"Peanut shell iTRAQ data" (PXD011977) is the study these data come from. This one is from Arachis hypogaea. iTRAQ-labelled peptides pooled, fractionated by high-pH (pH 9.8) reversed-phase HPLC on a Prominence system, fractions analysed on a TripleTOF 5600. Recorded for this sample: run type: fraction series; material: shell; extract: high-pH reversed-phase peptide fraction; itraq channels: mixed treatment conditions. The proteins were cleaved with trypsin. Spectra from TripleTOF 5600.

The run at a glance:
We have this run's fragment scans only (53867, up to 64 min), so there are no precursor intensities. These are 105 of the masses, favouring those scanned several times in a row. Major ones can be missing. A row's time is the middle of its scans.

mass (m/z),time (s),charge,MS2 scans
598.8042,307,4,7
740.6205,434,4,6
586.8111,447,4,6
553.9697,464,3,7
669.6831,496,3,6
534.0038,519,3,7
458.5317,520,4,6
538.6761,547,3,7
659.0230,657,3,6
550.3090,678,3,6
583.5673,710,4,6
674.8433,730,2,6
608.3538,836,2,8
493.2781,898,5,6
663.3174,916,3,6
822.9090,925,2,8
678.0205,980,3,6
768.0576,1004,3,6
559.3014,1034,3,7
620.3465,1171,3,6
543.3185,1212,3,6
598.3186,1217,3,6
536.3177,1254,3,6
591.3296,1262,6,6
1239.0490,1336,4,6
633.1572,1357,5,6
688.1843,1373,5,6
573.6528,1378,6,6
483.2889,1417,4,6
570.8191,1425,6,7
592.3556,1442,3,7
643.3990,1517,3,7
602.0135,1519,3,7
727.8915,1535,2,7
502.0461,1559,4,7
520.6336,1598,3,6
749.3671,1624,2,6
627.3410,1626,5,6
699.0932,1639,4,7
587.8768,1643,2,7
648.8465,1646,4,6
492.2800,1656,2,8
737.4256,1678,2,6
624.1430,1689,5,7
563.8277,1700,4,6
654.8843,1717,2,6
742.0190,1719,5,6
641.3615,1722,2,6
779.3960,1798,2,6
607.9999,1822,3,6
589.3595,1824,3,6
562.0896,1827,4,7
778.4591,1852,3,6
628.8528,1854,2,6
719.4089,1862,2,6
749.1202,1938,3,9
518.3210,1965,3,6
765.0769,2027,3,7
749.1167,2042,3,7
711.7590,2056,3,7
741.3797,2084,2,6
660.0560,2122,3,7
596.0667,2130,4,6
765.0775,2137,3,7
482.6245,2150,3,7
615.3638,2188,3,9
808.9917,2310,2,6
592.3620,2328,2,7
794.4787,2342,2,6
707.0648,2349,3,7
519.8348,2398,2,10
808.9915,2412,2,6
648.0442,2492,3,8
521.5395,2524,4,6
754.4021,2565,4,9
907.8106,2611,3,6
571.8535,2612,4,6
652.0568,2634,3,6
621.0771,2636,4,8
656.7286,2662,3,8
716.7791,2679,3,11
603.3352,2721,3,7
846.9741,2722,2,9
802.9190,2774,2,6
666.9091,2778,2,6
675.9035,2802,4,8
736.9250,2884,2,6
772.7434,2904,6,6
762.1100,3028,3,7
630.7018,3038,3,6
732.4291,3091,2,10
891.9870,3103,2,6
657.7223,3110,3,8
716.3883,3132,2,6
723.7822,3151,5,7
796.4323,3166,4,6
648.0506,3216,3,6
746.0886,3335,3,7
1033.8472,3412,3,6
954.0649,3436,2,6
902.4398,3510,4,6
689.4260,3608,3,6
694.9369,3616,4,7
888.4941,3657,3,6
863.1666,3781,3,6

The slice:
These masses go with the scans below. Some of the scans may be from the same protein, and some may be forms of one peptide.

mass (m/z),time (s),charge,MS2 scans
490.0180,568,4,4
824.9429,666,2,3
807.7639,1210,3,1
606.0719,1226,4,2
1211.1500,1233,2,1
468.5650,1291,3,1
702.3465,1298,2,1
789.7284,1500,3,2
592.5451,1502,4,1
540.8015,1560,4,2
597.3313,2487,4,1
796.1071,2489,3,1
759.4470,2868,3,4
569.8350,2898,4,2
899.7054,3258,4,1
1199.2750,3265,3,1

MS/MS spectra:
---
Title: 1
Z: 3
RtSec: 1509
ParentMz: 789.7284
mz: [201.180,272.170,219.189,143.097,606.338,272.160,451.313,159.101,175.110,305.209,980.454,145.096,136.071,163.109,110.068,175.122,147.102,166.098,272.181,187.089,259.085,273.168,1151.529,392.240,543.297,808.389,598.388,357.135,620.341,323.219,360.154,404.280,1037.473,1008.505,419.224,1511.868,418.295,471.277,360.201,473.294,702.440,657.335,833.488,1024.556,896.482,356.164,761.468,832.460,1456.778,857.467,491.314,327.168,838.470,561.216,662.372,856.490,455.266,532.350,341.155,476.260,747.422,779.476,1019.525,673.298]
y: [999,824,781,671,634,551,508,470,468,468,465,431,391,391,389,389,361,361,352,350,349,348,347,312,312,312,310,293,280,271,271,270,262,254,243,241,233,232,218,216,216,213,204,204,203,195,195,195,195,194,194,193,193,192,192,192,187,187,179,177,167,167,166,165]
Peptide call: (itraq8)-SVDSDGDGNVNFEEFK(itraq8), very high
Protein: EF-hand domain-containing protein (Ahy_A03g010740, A0A445DNC5)
Annotation:
ion	m/z
b3	606.338
y1	451.313
b7	980.454
b9	1151.529
b1	392.240
b5	808.389
y2	598.388
b8	1037.473
b2-H2O	473.294
y8-NH3++	657.335
b2	491.314
y4-H2O	838.470

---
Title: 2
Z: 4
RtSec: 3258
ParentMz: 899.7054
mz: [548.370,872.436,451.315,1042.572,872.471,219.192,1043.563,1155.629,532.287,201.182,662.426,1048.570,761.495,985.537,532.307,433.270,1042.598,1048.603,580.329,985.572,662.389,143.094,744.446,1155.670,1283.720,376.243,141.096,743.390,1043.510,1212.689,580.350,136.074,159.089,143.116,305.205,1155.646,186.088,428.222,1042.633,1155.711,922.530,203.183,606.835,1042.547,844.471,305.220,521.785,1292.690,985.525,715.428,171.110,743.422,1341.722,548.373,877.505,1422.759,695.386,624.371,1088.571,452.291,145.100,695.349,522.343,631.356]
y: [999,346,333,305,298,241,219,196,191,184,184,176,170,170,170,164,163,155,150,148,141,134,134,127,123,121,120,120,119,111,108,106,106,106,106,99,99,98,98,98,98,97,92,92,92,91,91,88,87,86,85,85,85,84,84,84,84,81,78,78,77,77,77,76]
Peptide call: (itraq8)-AGFYEIGIGAGLESMSTNAMGWDGDVNPK(itraq8), high
Protein: acetyl-CoA C-acyltransferase (PKT, A0A0R4UXQ1)
Annotation:
ion	m/z
y2	548.370
b5	872.436
y1	451.315
b8	1155.629
y3	662.426
y7	1048.570
y4	761.495
b2	433.270
y4-NH3	744.446
b1	376.243
b4	743.390
b3	580.350
immonium Y	136.074
immonium W	159.089
internal GAG	186.088
b7	1042.547
b6	985.525

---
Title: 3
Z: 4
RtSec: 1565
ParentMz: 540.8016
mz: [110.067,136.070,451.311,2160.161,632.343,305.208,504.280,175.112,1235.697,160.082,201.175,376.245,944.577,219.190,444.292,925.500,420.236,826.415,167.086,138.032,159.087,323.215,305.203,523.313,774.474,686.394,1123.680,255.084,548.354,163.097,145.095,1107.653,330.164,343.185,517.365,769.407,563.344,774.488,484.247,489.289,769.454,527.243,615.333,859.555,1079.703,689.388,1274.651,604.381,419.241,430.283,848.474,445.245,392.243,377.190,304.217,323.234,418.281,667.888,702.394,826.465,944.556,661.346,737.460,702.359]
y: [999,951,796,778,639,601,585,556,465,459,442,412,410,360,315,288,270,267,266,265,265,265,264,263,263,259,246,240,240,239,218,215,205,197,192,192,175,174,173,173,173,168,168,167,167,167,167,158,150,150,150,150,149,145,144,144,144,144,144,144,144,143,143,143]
Peptide call: (itraq8)-RIEAIGYQVGHQLSER, very high
Protein: Trafficking protein particle complex subunit 6B (Ahy_A06g027452, A0A445CNP7)
Annotation:
ion	m/z
y5	632.343
y4	504.280
b8	1235.697
b6	944.577
b5++	444.292
y8	925.500
y7	826.415
b4	774.474
b7	1107.653
y6	769.407
b9++	667.888

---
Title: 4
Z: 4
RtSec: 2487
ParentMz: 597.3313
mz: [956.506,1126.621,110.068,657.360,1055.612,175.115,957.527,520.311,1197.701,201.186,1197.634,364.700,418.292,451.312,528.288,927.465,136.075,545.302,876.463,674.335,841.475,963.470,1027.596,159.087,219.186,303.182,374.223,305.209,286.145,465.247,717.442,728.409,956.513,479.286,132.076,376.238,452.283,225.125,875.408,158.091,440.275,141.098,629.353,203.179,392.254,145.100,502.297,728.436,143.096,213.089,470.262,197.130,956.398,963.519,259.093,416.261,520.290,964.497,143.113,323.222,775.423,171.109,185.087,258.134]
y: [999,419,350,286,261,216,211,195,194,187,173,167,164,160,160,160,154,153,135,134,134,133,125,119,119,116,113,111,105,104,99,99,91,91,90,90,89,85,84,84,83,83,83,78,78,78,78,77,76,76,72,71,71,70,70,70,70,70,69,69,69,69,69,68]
Peptide call: (itraq8)-SQHALDVAALLSTTEELQR, very high
Protein: WEB family protein (Ahy_B03g067580, A0A445A763)
Annotation:
ion	m/z
b8	1126.621
b3	657.360
b2	520.311
b9	1197.634
b4++	364.700
b7++	528.288
y4	545.302
y5	674.335
b5	841.475
y8	963.470
y2	303.182
cleaved tag	305.209
y2-NH3	286.145
b4	728.409
b6	956.513
y1-NH3	158.091
b2-H2O	502.297
y3	416.261

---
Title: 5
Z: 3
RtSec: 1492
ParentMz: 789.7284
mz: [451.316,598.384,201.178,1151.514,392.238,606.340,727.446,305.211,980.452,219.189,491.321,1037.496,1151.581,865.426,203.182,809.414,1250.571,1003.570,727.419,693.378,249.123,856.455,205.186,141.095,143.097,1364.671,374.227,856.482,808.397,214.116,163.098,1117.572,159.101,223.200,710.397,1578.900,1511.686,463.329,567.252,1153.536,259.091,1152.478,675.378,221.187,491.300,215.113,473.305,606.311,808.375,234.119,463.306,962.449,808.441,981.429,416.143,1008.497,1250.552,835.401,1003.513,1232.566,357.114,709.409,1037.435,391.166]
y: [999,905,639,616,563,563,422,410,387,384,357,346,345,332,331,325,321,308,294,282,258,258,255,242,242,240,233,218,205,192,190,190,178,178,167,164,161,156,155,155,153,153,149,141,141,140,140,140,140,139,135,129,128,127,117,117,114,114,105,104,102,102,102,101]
Same precursor as scan 1 and at about the same time. Shared peaks include that scan's b1, b2, b3, b5, b7, b9, y1 and y2.
Peptide call: (itraq8)-SVDSDGDGNVNFEEFK(itraq8), very high
Protein: EF-hand domain-containing protein (Ahy_A03g010740, A0A445DNC5)
Annotation:
ion	m/z
y1	451.316
y2	598.384
b9	1151.514
b1	392.238
b3	606.340
cleaved tag	305.211
b7	980.452
b2	491.321
b6	865.426
b10	1250.571
y3	727.419
b4	693.378
y4	856.482
b5	808.397
y6	1117.572
y3-NH3	710.397
b12	1511.686
internal EE	259.091
b2-H2O	473.305
b7-H2O	962.449
b10-H2O	1232.566
y3-H2O	709.409

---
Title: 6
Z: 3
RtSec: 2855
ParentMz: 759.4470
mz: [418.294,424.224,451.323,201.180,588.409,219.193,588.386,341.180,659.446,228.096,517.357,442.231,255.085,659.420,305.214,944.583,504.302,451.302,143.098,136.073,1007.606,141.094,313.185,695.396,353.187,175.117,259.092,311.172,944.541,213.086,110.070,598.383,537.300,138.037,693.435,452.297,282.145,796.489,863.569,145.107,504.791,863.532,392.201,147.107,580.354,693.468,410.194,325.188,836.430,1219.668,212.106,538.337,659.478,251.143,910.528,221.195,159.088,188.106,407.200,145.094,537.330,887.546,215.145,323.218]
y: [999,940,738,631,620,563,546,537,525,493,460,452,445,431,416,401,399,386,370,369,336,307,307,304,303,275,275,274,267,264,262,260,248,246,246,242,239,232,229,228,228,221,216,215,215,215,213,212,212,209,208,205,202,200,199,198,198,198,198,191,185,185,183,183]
Peptide call: (itraq8)-LVAAIDGLPDPGGPTFK(itraq8), very high
Protein: UPF0603 protein (Ahy_B09g096649, A0A444XLM2)
Annotation:
ion	m/z
b1	418.294
y1	451.323
b3	588.409
b4	659.446
b2	517.357
cleaved tag	305.214
b7	944.583
y7++	504.302
y11++	695.396
y2	598.383
y4	796.489
y9	1219.668
internal PGG	212.106
y6	910.528
b6	887.546

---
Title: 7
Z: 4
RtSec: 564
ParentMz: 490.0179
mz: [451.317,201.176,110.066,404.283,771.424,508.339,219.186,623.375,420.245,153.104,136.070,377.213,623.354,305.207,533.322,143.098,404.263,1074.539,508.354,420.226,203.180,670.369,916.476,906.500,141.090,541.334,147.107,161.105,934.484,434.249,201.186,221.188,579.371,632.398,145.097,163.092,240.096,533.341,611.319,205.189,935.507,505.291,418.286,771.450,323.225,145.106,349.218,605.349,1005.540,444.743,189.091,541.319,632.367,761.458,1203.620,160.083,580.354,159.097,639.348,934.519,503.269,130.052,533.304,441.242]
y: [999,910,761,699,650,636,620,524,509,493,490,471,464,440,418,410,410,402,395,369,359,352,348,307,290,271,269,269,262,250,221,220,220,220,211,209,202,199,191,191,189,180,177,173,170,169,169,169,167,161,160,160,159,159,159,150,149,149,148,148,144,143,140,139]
Peptide call: no peptide assigned

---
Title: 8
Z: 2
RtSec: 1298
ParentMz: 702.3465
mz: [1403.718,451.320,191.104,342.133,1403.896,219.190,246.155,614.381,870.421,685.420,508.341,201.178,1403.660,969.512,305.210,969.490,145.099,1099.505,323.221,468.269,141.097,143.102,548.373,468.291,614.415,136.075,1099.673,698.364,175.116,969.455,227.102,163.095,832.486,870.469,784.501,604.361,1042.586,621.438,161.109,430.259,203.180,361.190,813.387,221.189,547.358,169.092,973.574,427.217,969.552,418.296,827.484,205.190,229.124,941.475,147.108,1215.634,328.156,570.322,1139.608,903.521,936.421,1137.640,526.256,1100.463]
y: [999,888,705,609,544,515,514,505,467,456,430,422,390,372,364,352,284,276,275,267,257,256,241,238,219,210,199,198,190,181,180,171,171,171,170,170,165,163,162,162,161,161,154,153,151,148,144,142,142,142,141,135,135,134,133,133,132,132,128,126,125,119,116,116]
Peptide call: (itraq8)-YESMLDDAR, high
Protein: WEB family protein (Ahy_B03g067580, A0A445A763)
Annotation:
ion	m/z
y2	246.155
cleaved tag	305.210
b1	468.269
immonium Y	136.075
y1	175.116
y3	361.190
y8	936.421

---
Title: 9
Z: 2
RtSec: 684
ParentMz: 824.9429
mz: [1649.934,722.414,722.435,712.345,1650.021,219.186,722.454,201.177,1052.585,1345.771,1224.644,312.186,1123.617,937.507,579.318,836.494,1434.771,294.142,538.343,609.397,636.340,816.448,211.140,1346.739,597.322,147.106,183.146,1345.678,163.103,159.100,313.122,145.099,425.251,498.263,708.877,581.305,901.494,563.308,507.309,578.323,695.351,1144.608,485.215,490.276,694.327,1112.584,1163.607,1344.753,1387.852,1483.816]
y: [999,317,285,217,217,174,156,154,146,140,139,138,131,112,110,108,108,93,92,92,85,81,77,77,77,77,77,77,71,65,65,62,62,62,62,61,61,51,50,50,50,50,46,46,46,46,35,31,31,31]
Peptide call: (ac)-ATPITADTNPSSK(itraq8), very high
Protein: EF-hand domain-containing protein (Ahy_A03g010740, A0A445DNC5)
Annotation:
ion	m/z
y4	722.435
b7	712.345
y9	1224.644
y6	937.507
b6-H2O	579.318
y5	836.494
y11	1434.771
b3-H2O	294.142
y2	538.343
b6	597.322
y11-H2O++	708.877
b7-H2O	694.327

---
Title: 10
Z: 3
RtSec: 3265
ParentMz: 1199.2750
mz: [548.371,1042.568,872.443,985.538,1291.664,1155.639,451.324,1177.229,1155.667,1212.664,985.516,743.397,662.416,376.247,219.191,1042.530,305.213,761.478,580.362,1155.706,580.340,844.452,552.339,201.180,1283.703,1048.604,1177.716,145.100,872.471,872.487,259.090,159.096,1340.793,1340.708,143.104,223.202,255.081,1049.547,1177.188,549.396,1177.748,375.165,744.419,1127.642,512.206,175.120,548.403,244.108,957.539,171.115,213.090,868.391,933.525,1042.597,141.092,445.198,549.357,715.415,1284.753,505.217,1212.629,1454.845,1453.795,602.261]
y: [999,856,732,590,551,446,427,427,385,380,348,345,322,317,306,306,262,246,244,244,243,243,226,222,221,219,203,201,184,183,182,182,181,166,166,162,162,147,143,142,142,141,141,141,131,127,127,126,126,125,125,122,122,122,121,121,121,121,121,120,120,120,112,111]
The same neutral mass as scan 2, in a different charge state and at about the same time. Recurring here: scan 2's b5, b6, b7, b8, y1, y2, y3 and y4.
Peptide call: (itraq8)-AGFYEIGIGAGLESMSTNAMGWDGDVNPK(itraq8), very high
Protein: acetyl-CoA C-acyltransferase (PKT, A0A0R4UXQ1)
Annotation:
ion	m/z
y2	548.371
b7	1042.568
b5	872.443
b6	985.538
y9	1291.664
b8	1155.639
y1	451.324
b9	1212.664
b4	743.397
y3	662.416
b1	376.247
cleaved tag	305.213
y4	761.478
b3	580.340
a5	844.452
a3	552.339
b10	1283.703
b11	1340.708
a8	1127.642
internal GW	244.108
a6	957.539
y6	933.525
b12	1453.795

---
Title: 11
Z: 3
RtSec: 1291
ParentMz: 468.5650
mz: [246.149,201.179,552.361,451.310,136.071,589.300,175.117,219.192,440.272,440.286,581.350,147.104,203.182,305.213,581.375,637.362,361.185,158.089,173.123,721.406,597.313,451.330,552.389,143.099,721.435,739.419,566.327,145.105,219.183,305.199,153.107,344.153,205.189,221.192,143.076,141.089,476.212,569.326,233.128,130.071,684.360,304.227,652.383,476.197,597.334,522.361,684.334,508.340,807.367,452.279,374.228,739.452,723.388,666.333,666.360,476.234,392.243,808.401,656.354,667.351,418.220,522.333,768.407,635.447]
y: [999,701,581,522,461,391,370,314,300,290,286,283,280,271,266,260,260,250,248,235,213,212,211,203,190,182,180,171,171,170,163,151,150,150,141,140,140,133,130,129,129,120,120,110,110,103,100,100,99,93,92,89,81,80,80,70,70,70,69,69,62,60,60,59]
Peptide call: (itraq8)-YESMLDDAR, very high
Protein: WEB family protein (Ahy_B03g067580, A0A445A763)
Annotation:
ion	m/z
y5	589.300
y1	175.117
a1	440.286
cleaved tag	305.213
y3	361.185
b2	597.313
y3-NH3	344.153
y4	476.212
a2	569.326
b3	684.360
y7	807.367
b3-H2O	666.333
a3	656.354

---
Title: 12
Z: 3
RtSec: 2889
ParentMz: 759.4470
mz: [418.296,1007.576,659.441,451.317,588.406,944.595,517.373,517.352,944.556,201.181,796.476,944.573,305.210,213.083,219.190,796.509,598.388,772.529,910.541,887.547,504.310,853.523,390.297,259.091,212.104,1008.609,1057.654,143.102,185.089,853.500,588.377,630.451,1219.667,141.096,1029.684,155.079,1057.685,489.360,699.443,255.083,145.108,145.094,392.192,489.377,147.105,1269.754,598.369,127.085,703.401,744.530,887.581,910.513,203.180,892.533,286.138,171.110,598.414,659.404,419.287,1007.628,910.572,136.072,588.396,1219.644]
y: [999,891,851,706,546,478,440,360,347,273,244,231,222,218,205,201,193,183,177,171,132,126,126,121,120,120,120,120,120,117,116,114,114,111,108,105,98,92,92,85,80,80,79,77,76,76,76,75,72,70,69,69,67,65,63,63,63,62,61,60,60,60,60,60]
Same precursor as scan 6. The peaks in common include that scan's b4, b6, b7, y1, y2, y4, y6 and y9.
Peptide call: (itraq8)-LVAAIDGLPDPGGPTFK(itraq8), very high
Protein: UPF0603 protein (Ahy_B09g096649, A0A444XLM2)
Annotation:
ion	m/z
b1	418.296
y7	1007.576
b4	659.441
y1	451.317
b3	588.406
b2	517.373
y4	796.476
b7	944.573
y2	598.388
b5	772.529
y6	910.541
b6	887.547
a1	390.297
internal PGG	212.104
b8	1057.654
y5	853.500
y9	1219.667
y3	699.443
a2	489.377
b10	1269.754
a5	744.530
y6-H2O	892.533
internal IDG	286.138

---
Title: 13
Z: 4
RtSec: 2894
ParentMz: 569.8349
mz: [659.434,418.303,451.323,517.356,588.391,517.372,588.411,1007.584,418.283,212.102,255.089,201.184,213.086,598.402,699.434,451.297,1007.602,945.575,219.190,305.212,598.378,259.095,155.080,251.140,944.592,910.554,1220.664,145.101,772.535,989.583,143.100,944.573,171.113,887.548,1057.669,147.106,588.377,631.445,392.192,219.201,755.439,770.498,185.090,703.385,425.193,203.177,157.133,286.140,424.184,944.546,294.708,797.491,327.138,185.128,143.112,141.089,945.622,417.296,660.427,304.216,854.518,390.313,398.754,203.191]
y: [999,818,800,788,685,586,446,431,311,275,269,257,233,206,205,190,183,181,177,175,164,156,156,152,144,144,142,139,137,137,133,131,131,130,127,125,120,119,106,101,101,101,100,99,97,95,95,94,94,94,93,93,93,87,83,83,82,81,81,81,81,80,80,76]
Same neutral mass as scan 6, at another charge. Shared peaks include that scan's b1, b3, b4, b6, b7, y1 and y2.
Peptide call: (itraq8)-LVAAIDGLPDPGGPTFK(itraq8), very high
Protein: UPF0603 protein (Ahy_B09g096649, A0A444XLM2)
Annotation:
ion	m/z
b4	659.434
b1	418.303
y1	451.323
b2	517.372
b3	588.411
y7	1007.584
y3	699.434
y2	598.378
y6	910.554
b5	772.535
y7-H2O	989.583
b7	944.573
b6	887.548
b8	1057.669
internal PDPGG	424.184
a1	390.313
y4++	398.754

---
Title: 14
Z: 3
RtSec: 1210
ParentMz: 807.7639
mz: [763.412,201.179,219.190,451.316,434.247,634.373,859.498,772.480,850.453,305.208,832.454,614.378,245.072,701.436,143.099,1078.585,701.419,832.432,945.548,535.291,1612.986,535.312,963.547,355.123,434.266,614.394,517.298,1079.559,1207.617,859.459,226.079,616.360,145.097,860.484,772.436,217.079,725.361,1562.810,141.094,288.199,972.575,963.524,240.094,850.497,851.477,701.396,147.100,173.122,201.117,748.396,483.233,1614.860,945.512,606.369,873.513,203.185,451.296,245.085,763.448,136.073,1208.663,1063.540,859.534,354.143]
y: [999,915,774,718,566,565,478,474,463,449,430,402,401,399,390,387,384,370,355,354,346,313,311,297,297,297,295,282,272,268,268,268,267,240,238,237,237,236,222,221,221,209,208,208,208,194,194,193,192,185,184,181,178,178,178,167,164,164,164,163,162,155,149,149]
Peptide call: (itraq8)-ETVESIDEQNLSASYK(itraq8), very high
Protein: Bet v I/Major latex protein domain-containing protein (Ahy_A08g040423, A0A445BZH7)
Annotation:
ion	m/z
b4	763.412
y1	451.316
b1	434.247
b3	634.373
y5	859.498
b5	850.453
y2	614.378
y3	701.419
b5-H2O	832.432
y7-NH3++	535.291
b2	535.312
b2-H2O	517.298
b8	1207.617
b3-H2O	616.360
y4	772.436
b11	1562.810
y6	972.575
b6	963.524
b6-H2O	945.512
a3	606.369
immonium Y	136.073

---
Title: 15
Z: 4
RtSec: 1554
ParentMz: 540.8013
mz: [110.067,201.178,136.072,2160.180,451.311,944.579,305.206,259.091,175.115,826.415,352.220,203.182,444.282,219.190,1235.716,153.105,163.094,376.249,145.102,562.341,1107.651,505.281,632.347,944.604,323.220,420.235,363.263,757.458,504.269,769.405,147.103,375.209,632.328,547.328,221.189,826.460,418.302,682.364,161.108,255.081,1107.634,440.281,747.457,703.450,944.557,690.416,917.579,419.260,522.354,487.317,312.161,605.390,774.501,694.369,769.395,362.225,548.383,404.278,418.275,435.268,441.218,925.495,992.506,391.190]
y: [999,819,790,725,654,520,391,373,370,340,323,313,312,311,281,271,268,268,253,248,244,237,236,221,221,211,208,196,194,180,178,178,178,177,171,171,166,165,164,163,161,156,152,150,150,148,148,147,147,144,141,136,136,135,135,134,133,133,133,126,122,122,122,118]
Same precursor as scan 3 and at about the same time. The peaks in common include that scan's b5++, b6, b7, b8, y4, y6, y7 and y8.
Peptide call: (itraq8)-RIEAIGYQVGHQLSER, very high
Protein: Trafficking protein particle complex subunit 6B (Ahy_A06g027452, A0A445CNP7)
Annotation:
ion	m/z
parent	2160.180
b6	944.579
y7	826.415
b3++	352.220
b5++	444.282
b8	1235.716
b7	1107.651
b4-NH3	757.458
y4	504.269
y5	632.328
b3	703.450
y6	769.395
y8	925.495
y3	391.190

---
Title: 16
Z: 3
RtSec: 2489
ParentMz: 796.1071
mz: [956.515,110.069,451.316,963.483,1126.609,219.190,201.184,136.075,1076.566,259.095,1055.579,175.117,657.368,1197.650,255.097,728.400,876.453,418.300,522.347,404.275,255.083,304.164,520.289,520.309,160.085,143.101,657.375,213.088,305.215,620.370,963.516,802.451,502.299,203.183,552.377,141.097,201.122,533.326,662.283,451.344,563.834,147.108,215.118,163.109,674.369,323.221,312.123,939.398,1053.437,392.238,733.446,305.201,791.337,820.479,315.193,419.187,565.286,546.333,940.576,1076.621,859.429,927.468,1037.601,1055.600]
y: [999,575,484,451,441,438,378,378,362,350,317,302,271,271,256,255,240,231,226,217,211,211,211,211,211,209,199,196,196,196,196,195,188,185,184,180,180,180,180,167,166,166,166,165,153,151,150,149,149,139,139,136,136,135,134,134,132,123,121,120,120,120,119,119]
Same neutral mass as scan 4, at another charge and at about the same time. The peaks in common include scan 4's b2, b3, b4, b6, b8, b9 and y8.
Peptide call: (itraq8)-SQHALDVAALLSTTEELQR, very high
Protein: WEB family protein (Ahy_B03g067580, A0A445A763)
Annotation:
ion	m/z
b6	956.515
immonium H	110.069
y8	963.483
b8	1126.609
y9	1076.566
b7	1055.579
y1	175.117
b3	657.368
b9	1197.650
b4	728.400
y7	876.453
b2	520.309
cleaved tag	305.215
b2-H2O	502.299
b1	392.238
y7-NH3	859.429

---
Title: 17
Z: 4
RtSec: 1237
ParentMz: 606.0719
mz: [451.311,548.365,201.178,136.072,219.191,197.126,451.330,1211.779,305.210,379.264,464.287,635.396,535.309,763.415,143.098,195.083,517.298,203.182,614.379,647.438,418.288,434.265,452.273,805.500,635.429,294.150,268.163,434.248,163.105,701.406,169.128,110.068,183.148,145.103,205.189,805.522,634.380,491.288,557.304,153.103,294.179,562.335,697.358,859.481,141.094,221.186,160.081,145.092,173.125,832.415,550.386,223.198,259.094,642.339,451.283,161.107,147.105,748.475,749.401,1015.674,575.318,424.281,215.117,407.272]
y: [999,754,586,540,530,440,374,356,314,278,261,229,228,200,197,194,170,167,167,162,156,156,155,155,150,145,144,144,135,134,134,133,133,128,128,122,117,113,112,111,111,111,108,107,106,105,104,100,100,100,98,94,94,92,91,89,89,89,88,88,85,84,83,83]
Same neutral mass as scan 14, at another charge and at about the same time. Shared peaks include that scan's b1, b2, b3, b4, y1, y2, y3 and y5.
Peptide call: (itraq8)-ETVESIDEQNLSASYK(itraq8), very high
Protein: Bet v I/Major latex protein domain-containing protein (Ahy_A08g040423, A0A445BZH7)
Annotation:
ion	m/z
y1	451.311
cleaved tag	305.210
b2	535.309
b4	763.415
b2-H2O	517.298
y2	614.379
b1	434.248
y3	701.406
b3	634.380
y5	859.481

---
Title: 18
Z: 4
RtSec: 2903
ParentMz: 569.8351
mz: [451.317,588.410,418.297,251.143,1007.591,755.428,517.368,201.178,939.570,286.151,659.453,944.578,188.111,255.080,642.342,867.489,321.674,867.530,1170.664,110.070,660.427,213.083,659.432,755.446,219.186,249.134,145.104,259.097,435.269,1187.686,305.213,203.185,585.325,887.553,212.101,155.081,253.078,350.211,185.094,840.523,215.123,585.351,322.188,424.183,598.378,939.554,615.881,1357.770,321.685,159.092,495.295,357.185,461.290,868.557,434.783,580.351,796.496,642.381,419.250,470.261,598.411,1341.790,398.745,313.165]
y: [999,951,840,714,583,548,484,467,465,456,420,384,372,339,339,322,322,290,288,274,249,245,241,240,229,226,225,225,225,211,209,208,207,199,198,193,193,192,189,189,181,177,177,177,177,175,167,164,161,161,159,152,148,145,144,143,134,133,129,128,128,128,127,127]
The same precursor as scan 13 and at about the same time. The peaks in common include that scan's b3, b4, b6, b7, y1, y2, y4++ and y7.
Peptide call: (itraq8)-LVAAIDGLPDPGGPTFK(itraq8), very high
Protein: UPF0603 protein (Ahy_B09g096649, A0A444XLM2)
Annotation:
ion	m/z
y1	451.317
b3	588.410
b1	418.297
y7	1007.591
b2	517.368
b7	944.578
b4	659.432
cleaved tag	305.213
b6	887.553
internal PDPGG	424.183
y2	598.378
y7-H2O++	495.295
y4	796.496
y4++	398.745

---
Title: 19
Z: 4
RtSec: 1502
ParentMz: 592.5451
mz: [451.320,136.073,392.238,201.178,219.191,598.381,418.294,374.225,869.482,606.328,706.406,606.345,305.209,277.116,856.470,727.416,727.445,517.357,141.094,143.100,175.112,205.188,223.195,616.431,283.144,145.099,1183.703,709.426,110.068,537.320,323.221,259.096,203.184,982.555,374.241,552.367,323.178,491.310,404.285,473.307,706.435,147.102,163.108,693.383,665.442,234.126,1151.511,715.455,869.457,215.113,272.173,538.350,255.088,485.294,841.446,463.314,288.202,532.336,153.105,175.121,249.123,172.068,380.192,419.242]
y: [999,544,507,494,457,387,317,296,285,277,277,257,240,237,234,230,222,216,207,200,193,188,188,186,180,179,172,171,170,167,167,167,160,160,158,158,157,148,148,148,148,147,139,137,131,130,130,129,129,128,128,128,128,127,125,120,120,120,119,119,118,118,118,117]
The same neutral mass as scan 1, at another charge and at about the same time. The peaks in common include scan 1's b1, b2, b3, b9, y1 and y2.
Peptide call: (itraq8)-SVDSDGDGNVNFEEFK(itraq8), very high
Protein: EF-hand domain-containing protein (Ahy_A03g010740, A0A445DNC5)
Annotation:
ion	m/z
y1	451.320
b1	392.238
y2	598.381
b3	606.345
cleaved tag	305.209
y4	856.470
y3	727.416
y3-H2O	709.426
b2	491.310
b2-H2O	473.307
b4	693.383
b9	1151.511
a2	463.314

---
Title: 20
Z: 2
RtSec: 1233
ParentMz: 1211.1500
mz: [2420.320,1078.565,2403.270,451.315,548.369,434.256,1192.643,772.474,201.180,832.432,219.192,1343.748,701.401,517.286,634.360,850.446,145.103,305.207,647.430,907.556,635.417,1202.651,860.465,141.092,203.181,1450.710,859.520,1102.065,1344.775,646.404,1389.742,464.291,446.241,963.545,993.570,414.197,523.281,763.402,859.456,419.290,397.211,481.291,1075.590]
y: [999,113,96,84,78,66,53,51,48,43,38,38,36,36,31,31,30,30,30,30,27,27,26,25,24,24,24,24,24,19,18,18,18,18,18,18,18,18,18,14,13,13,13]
The same neutral mass as scan 14, in a different charge state and at about the same time. The peaks in common include that scan's b1, b3, b4, b5, b6 and y1.
Peptide call: (itraq8)-ETVESIDEQNLSASYK(itraq8), very high
Protein: Bet v I/Major latex protein domain-containing protein (Ahy_A08g040423, A0A445BZH7)
Annotation:
ion	m/z
b7	1078.565
y1	451.315
b1	434.256
b5-H2O	832.432
y3	701.401
b2-H2O	517.286
b3	634.360
b5	850.446
b6	963.545
b4	763.402

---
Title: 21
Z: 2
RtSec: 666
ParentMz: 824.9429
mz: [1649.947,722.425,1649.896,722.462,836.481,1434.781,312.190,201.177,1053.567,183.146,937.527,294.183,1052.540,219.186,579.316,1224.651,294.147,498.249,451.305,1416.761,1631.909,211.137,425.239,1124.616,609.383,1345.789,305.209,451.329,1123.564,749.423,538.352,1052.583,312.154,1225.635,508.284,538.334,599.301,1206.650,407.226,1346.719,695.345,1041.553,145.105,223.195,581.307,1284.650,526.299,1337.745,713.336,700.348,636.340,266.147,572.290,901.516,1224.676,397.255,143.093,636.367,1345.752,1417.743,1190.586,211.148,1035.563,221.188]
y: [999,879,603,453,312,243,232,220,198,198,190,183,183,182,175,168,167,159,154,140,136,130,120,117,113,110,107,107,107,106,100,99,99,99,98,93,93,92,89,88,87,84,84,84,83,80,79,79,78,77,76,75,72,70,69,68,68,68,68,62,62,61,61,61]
The same precursor as scan 9 and at about the same time. Recurring here: that scan's y2, y4, y5, y6, y9 and y11.
Peptide call: (ac)-ATPITADTNPSSK(itraq8), very high
Protein: EF-hand domain-containing protein (Ahy_A03g010740, A0A445DNC5)
Annotation:
ion	m/z
y4	722.425
y5	836.481
y11	1434.781
internal TPI	312.190
y6	937.527
internal TPI-H2O	294.183
y7	1052.540
b6-H2O	579.316
y9	1224.651
b3-H2O	294.147
y11-H2O	1416.761
b4	425.239
y2	538.352
b3	312.154
b5-H2O	508.284
internal PITADT	599.301
y9-H2O	1206.650
b4-H2O	407.226
y10	1337.745
y11-NH3	1417.743

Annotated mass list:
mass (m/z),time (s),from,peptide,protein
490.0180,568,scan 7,unlabelled,-
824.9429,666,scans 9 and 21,(ac)-ATPITADTNPSSK(itraq8),EF-hand domain-containing protein (A0A445DNC5)
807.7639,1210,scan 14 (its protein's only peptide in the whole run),(itraq8)-ETVESIDEQNLSASYK(itraq8),Bet v I/Major latex protein domain-containing protein (A0A445BZH7) (rests on one peptide)
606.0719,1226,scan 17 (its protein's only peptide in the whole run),(itraq8)-ETVESIDEQNLSASYK(itraq8),Bet v I/Major latex protein domain-containing protein (A0A445BZH7) (rests on one peptide)
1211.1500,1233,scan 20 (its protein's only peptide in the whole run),(itraq8)-ETVESIDEQNLSASYK(itraq8),Bet v I/Major latex protein domain-containing protein (A0A445BZH7) (rests on one peptide)
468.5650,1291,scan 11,(itraq8)-YESMLDDAR,WEB family protein (A0A445A763)
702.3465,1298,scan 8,(itraq8)-YESMLDDAR,WEB family protein (A0A445A763)
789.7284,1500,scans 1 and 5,(itraq8)-SVDSDGDGNVNFEEFK(itraq8),EF-hand domain-containing protein (A0A445DNC5)
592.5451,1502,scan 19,(itraq8)-SVDSDGDGNVNFEEFK(itraq8),EF-hand domain-containing protein (A0A445DNC5)
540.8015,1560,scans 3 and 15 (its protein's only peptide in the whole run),(itraq8)-RIEAIGYQVGHQLSER,Trafficking protein particle complex subunit 6B (A0A445CNP7) (rests on one peptide)
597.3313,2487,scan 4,(itraq8)-SQHALDVAALLSTTEELQR,WEB family protein (A0A445A763)
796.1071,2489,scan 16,(itraq8)-SQHALDVAALLSTTEELQR,WEB family protein (A0A445A763)
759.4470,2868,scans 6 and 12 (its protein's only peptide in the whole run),(itraq8)-LVAAIDGLPDPGGPTFK(itraq8),UPF0603 protein (A0A444XLM2) (rests on one peptide)
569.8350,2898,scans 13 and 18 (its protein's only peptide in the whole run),(itraq8)-LVAAIDGLPDPGGPTFK(itraq8),UPF0603 protein (A0A444XLM2) (rests on one peptide)
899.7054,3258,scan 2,(itraq8)-AGFYEIGIGAGLESMSTNAMGWDGDVNPK(itraq8),PKT
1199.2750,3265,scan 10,(itraq8)-AGFYEIGIGAGLESMSTNAMGWDGDVNPK(itraq8),PKT

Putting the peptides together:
- Scans 1, 5, 9, 19 and 21: 2 peptides of EF-hand domain-containing protein (Ahy_A03g010740, A0A445DNC5). These scans cover residues 2-14 and 143-158 of its 179 residues.
- Scans 4, 8, 11 and 16: 2 peptides of WEB family protein (Ahy_B03g067580, A0A445A763). These scans cover residues 183-201 and 510-518 of its 847 residues.